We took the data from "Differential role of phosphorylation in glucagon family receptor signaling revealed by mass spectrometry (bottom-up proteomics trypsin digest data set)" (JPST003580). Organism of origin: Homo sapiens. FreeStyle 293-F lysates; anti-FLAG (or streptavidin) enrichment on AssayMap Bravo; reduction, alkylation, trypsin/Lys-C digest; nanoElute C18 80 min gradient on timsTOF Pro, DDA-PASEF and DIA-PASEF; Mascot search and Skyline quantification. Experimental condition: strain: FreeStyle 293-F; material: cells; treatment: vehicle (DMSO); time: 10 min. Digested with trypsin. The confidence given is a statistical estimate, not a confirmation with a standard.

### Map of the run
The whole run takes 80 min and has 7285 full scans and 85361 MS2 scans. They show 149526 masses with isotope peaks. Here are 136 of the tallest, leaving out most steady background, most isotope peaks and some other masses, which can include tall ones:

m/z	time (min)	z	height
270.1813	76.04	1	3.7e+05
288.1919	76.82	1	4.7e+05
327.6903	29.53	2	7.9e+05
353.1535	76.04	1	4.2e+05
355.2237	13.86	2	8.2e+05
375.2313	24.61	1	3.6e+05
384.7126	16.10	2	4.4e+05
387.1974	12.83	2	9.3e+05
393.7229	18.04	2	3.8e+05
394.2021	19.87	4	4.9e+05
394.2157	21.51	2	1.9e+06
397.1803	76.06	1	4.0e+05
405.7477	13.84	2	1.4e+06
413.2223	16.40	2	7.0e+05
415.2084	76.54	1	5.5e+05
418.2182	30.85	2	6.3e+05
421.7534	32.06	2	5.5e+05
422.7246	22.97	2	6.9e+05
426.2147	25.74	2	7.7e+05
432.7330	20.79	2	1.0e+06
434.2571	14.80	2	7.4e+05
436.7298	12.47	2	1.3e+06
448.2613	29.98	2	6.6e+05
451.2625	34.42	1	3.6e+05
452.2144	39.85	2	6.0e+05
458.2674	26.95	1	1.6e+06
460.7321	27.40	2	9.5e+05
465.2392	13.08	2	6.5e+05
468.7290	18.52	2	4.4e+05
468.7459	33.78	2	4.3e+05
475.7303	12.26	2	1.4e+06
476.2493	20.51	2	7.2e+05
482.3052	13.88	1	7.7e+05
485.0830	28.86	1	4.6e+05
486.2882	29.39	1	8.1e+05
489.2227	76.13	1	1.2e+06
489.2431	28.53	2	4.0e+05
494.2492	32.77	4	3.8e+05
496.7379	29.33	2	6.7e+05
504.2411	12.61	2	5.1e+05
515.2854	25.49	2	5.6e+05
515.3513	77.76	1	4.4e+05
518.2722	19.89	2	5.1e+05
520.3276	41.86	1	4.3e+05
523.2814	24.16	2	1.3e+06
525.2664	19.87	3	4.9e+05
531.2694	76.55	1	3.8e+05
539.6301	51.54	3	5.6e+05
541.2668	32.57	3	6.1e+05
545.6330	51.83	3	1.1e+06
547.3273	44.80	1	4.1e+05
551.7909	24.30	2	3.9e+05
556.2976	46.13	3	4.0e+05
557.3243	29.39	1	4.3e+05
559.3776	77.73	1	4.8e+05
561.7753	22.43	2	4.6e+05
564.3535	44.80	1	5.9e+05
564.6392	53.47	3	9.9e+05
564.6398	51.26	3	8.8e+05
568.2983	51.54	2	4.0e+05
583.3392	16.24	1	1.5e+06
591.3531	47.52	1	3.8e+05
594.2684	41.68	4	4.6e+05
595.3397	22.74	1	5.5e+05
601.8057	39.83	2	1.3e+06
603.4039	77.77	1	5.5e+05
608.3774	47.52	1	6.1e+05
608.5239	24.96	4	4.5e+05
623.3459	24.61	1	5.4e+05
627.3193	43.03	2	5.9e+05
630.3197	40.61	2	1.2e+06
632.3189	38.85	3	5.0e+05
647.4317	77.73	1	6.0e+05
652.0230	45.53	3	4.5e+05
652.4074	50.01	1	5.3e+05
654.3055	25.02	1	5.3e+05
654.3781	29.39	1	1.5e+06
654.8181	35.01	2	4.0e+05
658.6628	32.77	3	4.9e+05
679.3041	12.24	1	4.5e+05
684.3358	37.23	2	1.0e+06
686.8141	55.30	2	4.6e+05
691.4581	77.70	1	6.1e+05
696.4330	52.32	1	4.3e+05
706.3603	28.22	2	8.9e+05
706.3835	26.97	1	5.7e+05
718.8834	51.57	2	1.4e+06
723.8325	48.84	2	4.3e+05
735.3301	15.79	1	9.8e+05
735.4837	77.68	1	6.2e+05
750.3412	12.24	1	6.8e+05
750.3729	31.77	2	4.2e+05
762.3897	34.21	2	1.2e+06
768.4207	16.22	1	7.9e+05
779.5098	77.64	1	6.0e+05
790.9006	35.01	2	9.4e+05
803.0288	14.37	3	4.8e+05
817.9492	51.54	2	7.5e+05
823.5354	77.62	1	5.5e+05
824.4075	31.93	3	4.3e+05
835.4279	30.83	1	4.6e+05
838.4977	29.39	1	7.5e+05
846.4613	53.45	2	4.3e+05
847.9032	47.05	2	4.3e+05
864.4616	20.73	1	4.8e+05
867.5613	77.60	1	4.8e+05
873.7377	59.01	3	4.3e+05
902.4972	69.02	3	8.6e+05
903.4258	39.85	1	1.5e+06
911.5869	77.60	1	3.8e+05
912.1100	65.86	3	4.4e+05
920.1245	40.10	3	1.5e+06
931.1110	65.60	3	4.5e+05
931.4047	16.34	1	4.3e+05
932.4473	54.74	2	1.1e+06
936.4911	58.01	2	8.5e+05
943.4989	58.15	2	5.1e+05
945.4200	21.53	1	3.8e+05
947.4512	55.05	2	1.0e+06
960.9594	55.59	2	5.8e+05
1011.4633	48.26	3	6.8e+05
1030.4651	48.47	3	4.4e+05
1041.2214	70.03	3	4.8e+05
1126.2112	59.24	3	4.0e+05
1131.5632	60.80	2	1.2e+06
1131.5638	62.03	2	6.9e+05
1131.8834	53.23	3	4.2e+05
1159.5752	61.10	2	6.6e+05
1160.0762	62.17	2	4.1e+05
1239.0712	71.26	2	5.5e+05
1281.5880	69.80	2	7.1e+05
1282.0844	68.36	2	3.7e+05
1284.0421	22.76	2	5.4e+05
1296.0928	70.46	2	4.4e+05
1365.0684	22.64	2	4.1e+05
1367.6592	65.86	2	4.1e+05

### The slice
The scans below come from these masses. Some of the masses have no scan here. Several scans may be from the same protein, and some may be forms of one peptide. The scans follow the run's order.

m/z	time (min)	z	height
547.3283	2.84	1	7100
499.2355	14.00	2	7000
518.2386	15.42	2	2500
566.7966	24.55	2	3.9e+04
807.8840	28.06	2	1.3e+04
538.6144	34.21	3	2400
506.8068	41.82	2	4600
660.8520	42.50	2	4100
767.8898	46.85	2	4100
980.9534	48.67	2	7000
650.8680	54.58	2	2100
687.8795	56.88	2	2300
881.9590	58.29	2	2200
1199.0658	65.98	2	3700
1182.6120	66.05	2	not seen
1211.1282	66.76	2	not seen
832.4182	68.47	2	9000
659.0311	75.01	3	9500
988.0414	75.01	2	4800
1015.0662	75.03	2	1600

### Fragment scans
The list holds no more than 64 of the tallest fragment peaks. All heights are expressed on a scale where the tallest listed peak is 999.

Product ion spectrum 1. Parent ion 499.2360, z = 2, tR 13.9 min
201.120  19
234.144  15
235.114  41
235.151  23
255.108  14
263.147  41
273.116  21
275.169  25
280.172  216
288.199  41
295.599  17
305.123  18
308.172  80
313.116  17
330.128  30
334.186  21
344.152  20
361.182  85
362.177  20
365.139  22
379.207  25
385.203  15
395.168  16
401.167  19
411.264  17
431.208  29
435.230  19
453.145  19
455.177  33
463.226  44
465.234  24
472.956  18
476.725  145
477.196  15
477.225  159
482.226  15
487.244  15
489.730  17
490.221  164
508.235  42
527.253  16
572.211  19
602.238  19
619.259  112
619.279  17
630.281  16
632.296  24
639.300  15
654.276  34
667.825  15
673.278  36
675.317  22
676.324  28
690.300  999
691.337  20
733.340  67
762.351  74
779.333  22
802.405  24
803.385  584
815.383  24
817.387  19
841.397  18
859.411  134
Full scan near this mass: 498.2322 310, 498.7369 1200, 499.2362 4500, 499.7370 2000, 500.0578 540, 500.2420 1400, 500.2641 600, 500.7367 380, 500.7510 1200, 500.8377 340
Top candidate: [Carbamidomethyl]-HIAEEADR
ID confidence: medium
Other contenders: H[Carbamidomethyl]IAEEADR (very low)
From: Tropomyosin alpha-4 chain (TPM4, P67936) (or a close relative)
Peak annotations, taking the likeliest candidate:
y6 690.300
y7 803.385
a2 280.172
y4 490.221
y5 619.259
y3 361.182
b2 308.172
y6-17 673.278
int(AEE) 330.128
b3 379.207
y2-17 273.116
y3-17 344.152
y5-17 602.238
int(AEEA) 401.167
b5-18 619.279

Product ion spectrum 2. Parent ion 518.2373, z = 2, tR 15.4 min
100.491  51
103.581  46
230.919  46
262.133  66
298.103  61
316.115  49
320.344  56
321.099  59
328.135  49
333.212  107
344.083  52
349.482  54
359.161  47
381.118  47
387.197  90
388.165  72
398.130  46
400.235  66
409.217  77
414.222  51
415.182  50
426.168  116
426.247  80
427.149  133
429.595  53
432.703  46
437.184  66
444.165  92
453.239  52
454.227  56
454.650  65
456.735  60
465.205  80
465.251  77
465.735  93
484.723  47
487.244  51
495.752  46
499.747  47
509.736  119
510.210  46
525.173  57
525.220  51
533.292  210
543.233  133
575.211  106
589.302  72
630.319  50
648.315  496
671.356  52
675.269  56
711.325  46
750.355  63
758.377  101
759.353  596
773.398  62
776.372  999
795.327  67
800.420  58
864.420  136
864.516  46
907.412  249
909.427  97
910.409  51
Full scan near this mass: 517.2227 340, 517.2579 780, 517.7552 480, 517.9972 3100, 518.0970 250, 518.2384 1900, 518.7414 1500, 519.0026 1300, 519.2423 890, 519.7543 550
Top candidate: [Carbamidomethyl]-AMQDAEVSK
ID confidence: fairly high
From: Stress-70 protein, mitochondrial (HSPA9, P38646)
Peak annotations:
y7 776.372
y7-17 759.353
y6 648.315
y8 907.412
y5 533.292
y3 333.212
b3 388.165
int(DAEV) 415.182

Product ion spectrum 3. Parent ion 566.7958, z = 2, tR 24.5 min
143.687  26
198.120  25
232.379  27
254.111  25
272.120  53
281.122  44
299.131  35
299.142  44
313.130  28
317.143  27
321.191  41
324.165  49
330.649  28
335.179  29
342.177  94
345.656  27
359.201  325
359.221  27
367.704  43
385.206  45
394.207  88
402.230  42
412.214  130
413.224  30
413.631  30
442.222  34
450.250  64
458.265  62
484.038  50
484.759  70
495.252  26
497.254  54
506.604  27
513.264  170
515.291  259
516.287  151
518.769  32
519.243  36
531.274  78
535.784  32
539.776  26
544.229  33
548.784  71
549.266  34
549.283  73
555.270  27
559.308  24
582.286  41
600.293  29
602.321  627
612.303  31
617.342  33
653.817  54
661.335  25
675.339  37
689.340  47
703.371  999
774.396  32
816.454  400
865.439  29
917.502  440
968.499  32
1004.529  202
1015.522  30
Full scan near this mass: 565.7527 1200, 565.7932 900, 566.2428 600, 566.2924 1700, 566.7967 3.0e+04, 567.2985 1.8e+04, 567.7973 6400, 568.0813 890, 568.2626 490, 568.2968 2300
Top candidate: none found

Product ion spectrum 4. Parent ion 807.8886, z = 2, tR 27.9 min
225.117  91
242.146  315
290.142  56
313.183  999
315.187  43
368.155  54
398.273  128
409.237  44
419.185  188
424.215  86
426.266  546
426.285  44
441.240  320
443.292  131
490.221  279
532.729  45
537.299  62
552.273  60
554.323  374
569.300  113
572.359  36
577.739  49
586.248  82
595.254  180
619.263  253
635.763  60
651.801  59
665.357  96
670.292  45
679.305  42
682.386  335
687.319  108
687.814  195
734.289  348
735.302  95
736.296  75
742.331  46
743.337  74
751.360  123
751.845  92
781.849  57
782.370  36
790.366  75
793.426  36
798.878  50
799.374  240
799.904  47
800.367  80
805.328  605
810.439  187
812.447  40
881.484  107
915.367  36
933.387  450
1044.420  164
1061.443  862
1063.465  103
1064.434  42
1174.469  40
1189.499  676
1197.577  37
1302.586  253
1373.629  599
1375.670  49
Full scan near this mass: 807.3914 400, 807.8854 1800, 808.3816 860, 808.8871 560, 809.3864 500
Top candidate: IQALQQQADEAEDR
ID confidence: high
From: Tropomyosin alpha-4 chain (TPM4, P67936)
Peak annotations:
b3 313.183
y9 1061.443
y10 1189.499
y7 805.328
y12 1373.629
b4 426.266
y8 933.387
b5 554.323
y6 734.289
b6 682.386
int(QALQ) 441.240
b2 242.146
y4 490.221
y5 619.263
y11 1302.586
precursor-17(2+) 799.374
y3 419.185
b7 810.439
y10(2+) 595.254
y9-17 1044.420
a4 398.273
y13(2+) 751.360
y12(2+) 687.319
b8 881.484
b6-17 665.357
y10-18(2+) 586.248
b5-17 537.299
y11(2+) 651.801
y2 290.142
precursor-18(2+) 798.878
y13-18(2+) 742.331
b4-17 409.237
y8-18 915.367
b7-17 793.426

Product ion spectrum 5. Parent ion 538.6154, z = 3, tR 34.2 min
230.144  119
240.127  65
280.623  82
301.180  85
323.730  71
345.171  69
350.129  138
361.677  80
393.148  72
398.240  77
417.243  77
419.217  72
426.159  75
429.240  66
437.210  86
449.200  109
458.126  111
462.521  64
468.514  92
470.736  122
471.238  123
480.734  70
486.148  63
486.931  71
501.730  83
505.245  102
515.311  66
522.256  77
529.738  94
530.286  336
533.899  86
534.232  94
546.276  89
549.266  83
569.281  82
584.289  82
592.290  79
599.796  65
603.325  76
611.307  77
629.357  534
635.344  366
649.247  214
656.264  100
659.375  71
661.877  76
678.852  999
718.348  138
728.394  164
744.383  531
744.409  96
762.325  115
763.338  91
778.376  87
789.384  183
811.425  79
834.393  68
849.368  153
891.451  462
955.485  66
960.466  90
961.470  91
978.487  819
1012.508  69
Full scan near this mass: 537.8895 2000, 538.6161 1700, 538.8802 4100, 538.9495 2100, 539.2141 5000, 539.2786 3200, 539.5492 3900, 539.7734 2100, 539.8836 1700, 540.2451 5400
Top candidate: [Carbamidomethyl]-TVSPDRLELEAAQK
ID confidence: low
From: Importin subunit beta-1 (KPNB1, Q14974), if the peptide is right
Peak annotations:
y12(2+) 678.852
y11(2+) 635.344
y13(2+) 728.394
y4 417.243
y6 659.375
b3 345.171
b8 955.485

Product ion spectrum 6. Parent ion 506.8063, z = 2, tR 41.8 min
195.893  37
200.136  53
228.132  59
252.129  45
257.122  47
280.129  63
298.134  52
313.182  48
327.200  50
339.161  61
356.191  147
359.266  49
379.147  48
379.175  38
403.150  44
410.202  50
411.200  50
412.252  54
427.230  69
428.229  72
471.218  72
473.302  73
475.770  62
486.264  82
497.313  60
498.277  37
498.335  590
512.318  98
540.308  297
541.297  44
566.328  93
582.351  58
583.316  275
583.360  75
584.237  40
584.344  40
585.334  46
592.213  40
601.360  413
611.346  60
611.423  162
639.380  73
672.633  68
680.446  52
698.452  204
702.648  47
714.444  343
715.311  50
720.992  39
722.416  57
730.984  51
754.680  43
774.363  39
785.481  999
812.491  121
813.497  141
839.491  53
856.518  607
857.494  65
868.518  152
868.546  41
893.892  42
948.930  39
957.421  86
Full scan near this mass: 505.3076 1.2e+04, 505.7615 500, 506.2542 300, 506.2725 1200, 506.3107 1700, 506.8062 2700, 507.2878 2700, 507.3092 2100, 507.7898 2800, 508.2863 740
Top candidate: [Carbamidomethyl]-VAALQNLVK
ID confidence: fairly high
From: Importin subunit beta-1 (KPNB1, Q14974)
Peak annotations:
y7 785.481
y8 856.518
y5 601.360
y6 714.444
b5 540.308
int(LQN) 356.191
y4 473.302
b2 228.132
b4 412.252
a2 200.136
y8-17 839.491
int(NLV) 327.200
y3 359.266
int(ALQ) 313.182

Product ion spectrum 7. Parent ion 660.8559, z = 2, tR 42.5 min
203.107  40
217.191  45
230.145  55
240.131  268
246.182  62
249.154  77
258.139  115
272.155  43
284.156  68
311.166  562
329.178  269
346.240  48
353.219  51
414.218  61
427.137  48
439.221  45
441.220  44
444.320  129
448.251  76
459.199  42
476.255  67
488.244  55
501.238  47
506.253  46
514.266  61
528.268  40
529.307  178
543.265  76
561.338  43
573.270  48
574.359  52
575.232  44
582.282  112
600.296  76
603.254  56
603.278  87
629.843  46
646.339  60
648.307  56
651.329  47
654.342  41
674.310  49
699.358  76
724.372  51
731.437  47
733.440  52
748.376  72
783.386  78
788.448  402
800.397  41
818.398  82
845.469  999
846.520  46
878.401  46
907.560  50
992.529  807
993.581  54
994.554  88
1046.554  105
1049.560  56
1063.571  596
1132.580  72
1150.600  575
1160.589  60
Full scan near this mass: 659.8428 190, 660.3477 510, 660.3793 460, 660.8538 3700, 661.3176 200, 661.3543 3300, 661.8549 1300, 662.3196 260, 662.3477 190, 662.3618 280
Top candidate: TRAFGGGTEVVVK
ID confidence: fairly high
Peak annotations:
y9 845.469
y10 992.529
y11 1063.571
y8 788.448
y4 444.320
y11-17 1046.554
b8 748.376
b4 476.255
y2 246.182
b6-17 573.270
y7 731.437

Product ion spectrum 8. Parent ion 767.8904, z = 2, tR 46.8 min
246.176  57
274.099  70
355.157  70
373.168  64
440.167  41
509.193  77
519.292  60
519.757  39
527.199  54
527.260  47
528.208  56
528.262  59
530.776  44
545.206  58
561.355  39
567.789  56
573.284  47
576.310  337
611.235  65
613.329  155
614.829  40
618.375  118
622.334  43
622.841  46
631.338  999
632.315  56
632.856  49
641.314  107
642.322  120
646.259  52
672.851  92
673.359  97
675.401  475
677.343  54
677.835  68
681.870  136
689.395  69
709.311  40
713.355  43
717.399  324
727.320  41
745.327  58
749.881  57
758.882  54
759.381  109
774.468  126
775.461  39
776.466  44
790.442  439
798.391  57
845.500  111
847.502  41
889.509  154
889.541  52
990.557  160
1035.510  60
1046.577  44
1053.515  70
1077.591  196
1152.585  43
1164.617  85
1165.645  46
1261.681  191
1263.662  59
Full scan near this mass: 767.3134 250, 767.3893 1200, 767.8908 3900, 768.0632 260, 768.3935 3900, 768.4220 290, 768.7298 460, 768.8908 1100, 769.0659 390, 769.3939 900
Top candidate: GDTPSSTVTLGC[Carbamidomethyl]LVK
ID confidence: high
Peak annotations:
y12(2+) 631.338
y7 790.442
y5 576.310
y10 1077.591
y12 1261.681
y9 990.557
y8 889.509
y13(2+) 681.870
precursor-17(2+) 759.381
y13-18(2+) 13C 673.359
y13-18(2+) 672.851
y11 1164.617
b3 274.099
y6 689.395
int(TPSS) 373.168
y4 519.292
b8 745.327
y2 246.176
precursor-18(2+) 758.882
b6-18 527.199
b7 646.259
int(PSSTVT) 573.284
y12-18(2+) 13C 622.841
y12-18(2+) 622.334
b5-18 440.167
b8-18 727.320

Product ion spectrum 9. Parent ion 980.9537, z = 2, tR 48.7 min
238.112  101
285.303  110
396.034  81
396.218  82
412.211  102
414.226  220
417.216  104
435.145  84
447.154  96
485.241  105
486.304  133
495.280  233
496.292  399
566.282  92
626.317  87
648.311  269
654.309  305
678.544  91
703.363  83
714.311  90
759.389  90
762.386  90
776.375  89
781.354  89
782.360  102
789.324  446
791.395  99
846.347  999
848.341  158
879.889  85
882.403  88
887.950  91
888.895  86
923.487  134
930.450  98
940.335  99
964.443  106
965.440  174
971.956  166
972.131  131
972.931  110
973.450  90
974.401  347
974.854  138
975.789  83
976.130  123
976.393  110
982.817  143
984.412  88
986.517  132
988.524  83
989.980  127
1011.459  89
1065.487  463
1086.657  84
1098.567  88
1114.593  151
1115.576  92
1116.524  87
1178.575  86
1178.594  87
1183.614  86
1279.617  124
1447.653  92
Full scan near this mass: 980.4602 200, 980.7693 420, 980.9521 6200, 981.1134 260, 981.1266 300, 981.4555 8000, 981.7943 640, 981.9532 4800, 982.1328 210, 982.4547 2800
Top candidate: AIQTVSC[Carbamidomethyl]LLQGPC[Carbamidomethyl]DAGNR selected as M+1
ID confidence: very low
Other contenders: AIQTVSC[Carbamidomethyl]LLQ[Deamidated]GPC[Carbamidomethyl]DAGNR (very low)
From: Protein unc-45 homolog A (UNC45A, Q9H3U1), if the peptide is right
Peak annotations, taking the likeliest candidate:
y8 846.347
y7 789.324
y9 974.401
b5-18 495.280
b4 414.226
precursor-17(2+) 971.956
b10 1114.593
b9 986.517
y4 417.216
y13 1447.653
y16-17(2+) 879.889
b4-18 396.218

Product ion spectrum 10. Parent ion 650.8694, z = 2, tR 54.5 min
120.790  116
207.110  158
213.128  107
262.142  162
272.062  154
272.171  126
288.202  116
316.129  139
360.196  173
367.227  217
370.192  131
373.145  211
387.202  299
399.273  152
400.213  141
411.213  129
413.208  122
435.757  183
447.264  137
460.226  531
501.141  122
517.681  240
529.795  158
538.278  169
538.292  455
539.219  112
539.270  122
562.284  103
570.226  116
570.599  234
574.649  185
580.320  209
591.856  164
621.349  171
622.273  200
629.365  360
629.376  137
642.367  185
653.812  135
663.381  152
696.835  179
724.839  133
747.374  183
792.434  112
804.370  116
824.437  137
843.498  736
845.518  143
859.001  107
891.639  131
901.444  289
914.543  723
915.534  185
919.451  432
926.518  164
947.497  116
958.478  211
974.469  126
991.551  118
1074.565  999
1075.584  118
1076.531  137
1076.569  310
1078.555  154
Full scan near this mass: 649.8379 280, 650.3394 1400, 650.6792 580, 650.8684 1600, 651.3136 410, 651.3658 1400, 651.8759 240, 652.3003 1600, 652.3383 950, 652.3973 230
Top candidate: LLC[Carbamidomethyl]ATLQNVLR
ID confidence: high
From: Importin subunit beta-1 (KPNB1, Q14974)
Peak annotations:
y9 1074.565
y7 843.498
y8 914.543
b3 387.202
precursor-17(2+) 642.367
y5 629.376
y2 288.202

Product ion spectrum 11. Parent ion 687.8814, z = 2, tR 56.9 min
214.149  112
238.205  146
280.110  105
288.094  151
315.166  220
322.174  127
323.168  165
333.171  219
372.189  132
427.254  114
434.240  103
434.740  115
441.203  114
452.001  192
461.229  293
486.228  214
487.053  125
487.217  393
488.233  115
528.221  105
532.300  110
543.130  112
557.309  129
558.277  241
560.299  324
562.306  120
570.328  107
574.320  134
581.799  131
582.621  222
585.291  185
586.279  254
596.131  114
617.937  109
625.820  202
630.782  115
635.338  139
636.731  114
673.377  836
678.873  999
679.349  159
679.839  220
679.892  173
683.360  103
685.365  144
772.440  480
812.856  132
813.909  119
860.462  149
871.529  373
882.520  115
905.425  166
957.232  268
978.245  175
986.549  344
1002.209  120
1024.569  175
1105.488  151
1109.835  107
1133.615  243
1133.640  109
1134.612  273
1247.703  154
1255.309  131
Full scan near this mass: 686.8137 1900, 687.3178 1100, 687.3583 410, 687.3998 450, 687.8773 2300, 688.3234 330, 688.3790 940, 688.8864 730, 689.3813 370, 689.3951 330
Top candidate: QLFDVVIVQADK
ID confidence: high
From: Isoform 2 of 5'-nucleotidase domain-containing protein 2 (NT5DC2, Q9H857-2) (or a close relative)
Peak annotations:
precursor-18(2+) 678.873
y6 673.377
y7 772.440
b4-17 487.217
y8 871.529
y9 986.549
y5 560.299
y4 461.229
y10 13C 1134.612
b5-17 586.279
y10 1133.615
y3-18 315.166
y3 333.171
b4-18 486.228
b5-18 585.291
b9-18 1024.569
b6-17 685.365
b3-17 372.189
y8-18(2+) 427.254
a2 214.149

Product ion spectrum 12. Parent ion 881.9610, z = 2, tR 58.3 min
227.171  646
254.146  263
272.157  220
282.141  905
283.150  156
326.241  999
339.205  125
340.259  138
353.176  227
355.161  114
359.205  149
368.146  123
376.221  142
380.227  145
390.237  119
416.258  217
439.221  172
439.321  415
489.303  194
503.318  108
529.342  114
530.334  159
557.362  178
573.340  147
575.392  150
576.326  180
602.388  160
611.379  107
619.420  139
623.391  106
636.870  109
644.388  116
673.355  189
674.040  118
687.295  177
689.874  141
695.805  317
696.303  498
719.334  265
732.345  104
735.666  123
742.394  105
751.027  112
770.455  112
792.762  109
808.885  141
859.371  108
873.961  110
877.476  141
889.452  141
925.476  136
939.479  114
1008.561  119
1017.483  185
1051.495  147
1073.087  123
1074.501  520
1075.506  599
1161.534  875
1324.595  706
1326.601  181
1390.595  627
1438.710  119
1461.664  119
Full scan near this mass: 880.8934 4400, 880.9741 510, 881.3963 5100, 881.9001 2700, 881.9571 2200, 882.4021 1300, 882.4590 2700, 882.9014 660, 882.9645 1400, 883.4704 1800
Top candidate: LLVLYSGEDDELLQR
ID confidence: high
From: Protein unc-45 homolog A (UNC45A, Q9H3U1)
Peak annotations:
b3 326.241
y10 1161.534
y11 1324.595
b2 227.171
y9 13C 1075.506
y9 1074.501
b4 439.321
y12(2+) 719.334
y3 416.258
int(LVLY) 489.303
y8 1017.483
b5 602.388
int(VLY) 376.221
y4 529.342

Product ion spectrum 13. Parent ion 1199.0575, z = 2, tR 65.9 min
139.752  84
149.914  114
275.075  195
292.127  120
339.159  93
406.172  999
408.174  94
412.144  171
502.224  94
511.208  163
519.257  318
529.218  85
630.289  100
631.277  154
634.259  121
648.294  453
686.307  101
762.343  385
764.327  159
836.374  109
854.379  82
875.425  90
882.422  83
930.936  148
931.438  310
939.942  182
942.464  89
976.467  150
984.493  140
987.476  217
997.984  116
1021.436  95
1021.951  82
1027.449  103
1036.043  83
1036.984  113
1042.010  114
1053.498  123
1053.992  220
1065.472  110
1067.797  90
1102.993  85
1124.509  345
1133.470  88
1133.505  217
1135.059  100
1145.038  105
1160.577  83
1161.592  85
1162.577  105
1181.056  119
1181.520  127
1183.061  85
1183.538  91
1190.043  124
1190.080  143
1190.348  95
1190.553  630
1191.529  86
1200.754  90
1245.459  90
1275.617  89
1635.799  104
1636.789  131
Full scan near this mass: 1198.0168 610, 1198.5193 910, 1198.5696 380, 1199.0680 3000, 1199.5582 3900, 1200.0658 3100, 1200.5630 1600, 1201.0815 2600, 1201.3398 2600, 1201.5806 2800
Top candidate: no confident match

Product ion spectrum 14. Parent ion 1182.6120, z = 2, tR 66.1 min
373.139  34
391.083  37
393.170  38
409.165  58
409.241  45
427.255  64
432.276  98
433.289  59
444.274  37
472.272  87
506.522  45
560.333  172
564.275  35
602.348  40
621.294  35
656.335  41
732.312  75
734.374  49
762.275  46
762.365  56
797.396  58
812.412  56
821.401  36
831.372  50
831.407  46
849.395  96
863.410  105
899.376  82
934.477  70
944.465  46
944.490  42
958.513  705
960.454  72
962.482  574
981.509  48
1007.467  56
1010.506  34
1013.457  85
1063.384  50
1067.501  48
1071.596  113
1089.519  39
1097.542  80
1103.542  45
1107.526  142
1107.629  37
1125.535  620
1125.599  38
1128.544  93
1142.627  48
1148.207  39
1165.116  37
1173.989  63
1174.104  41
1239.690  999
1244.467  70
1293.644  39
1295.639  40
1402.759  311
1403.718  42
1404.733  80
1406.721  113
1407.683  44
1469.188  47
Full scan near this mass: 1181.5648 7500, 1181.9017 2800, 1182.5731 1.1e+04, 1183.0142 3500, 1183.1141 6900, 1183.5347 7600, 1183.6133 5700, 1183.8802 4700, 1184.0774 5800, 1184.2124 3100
Top candidate: LLSSAFDEVYPALPSDVQTAIK
ID confidence: fairly high
From: Importin-5 (IPO5, O00410)
Peak annotations:
y12 1239.690
y9 958.513
b10 1125.535
b9 962.482
y13 1402.759
y5 560.333
b10-18 1107.526
y10 1071.596
b13 1406.721
b8 863.410
y4 432.276
b5 472.272
a10 1097.542
a9 934.477
b7 734.374
y11 1142.627
b9-18 944.465
precursor-17(2+) 1174.104
b12 1293.644
y11-17 1125.599

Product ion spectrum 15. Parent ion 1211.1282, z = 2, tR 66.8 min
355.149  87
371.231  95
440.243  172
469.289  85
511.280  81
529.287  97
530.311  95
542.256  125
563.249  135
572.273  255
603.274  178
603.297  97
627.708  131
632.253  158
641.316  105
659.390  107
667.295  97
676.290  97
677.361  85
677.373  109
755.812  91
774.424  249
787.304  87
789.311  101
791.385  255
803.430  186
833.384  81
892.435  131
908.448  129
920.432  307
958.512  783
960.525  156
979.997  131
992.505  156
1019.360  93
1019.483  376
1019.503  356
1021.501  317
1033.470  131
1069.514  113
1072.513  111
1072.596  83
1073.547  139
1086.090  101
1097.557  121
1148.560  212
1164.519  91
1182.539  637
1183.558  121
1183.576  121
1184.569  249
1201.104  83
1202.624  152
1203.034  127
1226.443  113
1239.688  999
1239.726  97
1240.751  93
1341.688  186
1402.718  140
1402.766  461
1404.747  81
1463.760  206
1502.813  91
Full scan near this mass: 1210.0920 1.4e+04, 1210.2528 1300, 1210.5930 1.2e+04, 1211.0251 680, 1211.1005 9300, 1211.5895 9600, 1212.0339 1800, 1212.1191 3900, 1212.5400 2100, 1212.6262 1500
Top candidate: [Carbamidomethyl]-LLSSAFDEVYPALPSDVQTAIK
ID confidence: low
From: Importin-5 (IPO5, O00410), if the peptide is right
Peak annotations:
y12 1239.688
y9 958.512
y13 1402.766
b9 1019.503
b8 920.432
b7 791.385
y7 774.424
b13 1463.760
b4-18 440.243
precursor-17(2+) 1202.624
a8 892.435
b3 371.231
b5-18 511.280

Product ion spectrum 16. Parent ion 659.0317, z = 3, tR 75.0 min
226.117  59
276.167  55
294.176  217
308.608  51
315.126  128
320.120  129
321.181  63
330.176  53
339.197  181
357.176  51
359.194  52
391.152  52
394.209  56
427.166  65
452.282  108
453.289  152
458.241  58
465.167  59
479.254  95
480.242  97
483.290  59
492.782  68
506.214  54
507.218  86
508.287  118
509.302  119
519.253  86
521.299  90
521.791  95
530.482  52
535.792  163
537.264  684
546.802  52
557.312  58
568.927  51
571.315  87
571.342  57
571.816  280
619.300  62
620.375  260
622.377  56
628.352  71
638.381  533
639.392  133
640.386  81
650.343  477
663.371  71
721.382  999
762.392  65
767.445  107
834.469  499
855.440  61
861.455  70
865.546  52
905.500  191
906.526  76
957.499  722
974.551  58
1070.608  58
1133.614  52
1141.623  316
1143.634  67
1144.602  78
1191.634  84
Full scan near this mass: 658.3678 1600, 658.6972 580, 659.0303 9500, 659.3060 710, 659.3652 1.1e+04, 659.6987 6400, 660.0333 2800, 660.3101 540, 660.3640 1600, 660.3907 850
Top candidate: PQILSVFGDIALAIGGEFK
ID confidence: high
From: Importin subunit beta-1 (KPNB1, Q14974)
Peak annotations:
y7 721.382
b9 957.499
y5 537.264
b6 638.381
y8 834.469
y6 650.343
b11 1141.623
b6-18 620.375
y2 294.176
y9 905.500
b3 339.197
int(FGD) 320.120
b4 452.282
b7-18 767.445
y4 480.242
b5-18 521.299
y5-18 519.253
y15(2+) 762.392
b2 226.117
y2-18 276.167
y11 1133.614
int(GDIA) 357.176

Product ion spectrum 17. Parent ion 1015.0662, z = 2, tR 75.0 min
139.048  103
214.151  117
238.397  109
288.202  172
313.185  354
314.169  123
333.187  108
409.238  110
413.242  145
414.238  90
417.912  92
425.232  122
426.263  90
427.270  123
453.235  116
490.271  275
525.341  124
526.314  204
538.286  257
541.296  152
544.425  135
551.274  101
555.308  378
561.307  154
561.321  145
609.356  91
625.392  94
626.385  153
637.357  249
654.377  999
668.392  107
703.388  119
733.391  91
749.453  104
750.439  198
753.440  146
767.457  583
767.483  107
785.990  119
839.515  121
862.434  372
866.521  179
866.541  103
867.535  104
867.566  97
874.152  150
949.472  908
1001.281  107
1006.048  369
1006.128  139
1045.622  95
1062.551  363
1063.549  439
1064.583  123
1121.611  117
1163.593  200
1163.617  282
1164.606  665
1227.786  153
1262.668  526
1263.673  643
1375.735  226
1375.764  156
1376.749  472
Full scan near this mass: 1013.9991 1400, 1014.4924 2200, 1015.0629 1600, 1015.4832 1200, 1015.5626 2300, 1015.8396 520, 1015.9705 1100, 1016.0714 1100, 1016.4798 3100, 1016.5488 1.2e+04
Top candidate: QLALEVIVTLSETAAAMLR
ID confidence: high
From: Importin-5 (IPO5, O00410)
Peak annotations:
b6 654.377
y9 949.472
y12 13C 1263.673
b7 767.457
y12 1262.668
y10 13C 1063.549
b5 555.308
y8 862.434
precursor-18(2+) 1006.048
y10 1062.551
b3 313.185
y11 1163.617
y4 490.271
b5-17 538.286
b6-17 637.357
b7-17 750.439
y2 288.202
y13 1375.764
a6 626.385
y5 561.321
int(ALE) 314.169
a2 214.151
b4-17 409.238
b7-18 749.453
b8 866.541
y7 733.391
b4 426.263

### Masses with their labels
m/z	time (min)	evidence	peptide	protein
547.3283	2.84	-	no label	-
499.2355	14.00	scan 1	[Carbamidomethyl]-HIAEEADR (site uncertain)	TPM4 (or a close relative)
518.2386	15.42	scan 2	[Carbamidomethyl]-AMQDAEVSK	HSPA9
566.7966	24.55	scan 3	no label	-
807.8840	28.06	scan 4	IQALQQQADEAEDR	TPM4
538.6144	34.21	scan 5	[Carbamidomethyl]-TVSPDRLELEAAQK (only a guess)	KPNB1, if the peptide is right
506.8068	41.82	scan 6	[Carbamidomethyl]-VAALQNLVK	KPNB1
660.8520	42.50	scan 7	TRAFGGGTEVVVK	-
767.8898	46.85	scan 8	GDTPSSTVTLGC[Carbamidomethyl]LVK	-
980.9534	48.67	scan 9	AIQTVSC[Carbamidomethyl]LLQGPC[Carbamidomethyl]DAGNR selected as M+1 (only a guess)	UNC45A, if the peptide is right
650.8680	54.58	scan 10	LLC[Carbamidomethyl]ATLQNVLR	KPNB1
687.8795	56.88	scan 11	QLFDVVIVQADK	NT5DC2 (or a close relative)
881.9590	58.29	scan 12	LLVLYSGEDDELLQR	UNC45A
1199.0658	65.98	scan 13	no label	-
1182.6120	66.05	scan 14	LLSSAFDEVYPALPSDVQTAIK	IPO5
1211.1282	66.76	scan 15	[Carbamidomethyl]-LLSSAFDEVYPALPSDVQTAIK (only a guess)	IPO5, if the peptide is right
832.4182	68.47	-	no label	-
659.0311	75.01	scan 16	PQILSVFGDIALAIGGEFK	KPNB1
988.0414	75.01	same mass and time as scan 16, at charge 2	PQILSVFGDIALAIGGEFK	KPNB1
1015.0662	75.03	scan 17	QLALEVIVTLSETAAAMLR	IPO5

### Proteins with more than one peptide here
- Scans 1 and 4: 2 peptides of Tropomyosin alpha-4 chain (TPM4, P67936). These scans cover residues 14-27 and 117-124 of its 248 residues. 1 of the peptides could also come from a close relative.
- Scans 6, 10 and 16: 3 peptides of Importin subunit beta-1 (KPNB1, Q14974). These scans cover residues 235-243, 583-593 and 711-729 of its 876 residues. Scan 5 may belong here too.
- Scans 14 and 17: 2 peptides of Importin-5 (IPO5, O00410). These scans cover residues 69-90 and 277-295 of its 1097 residues. Scan 15 may belong here too.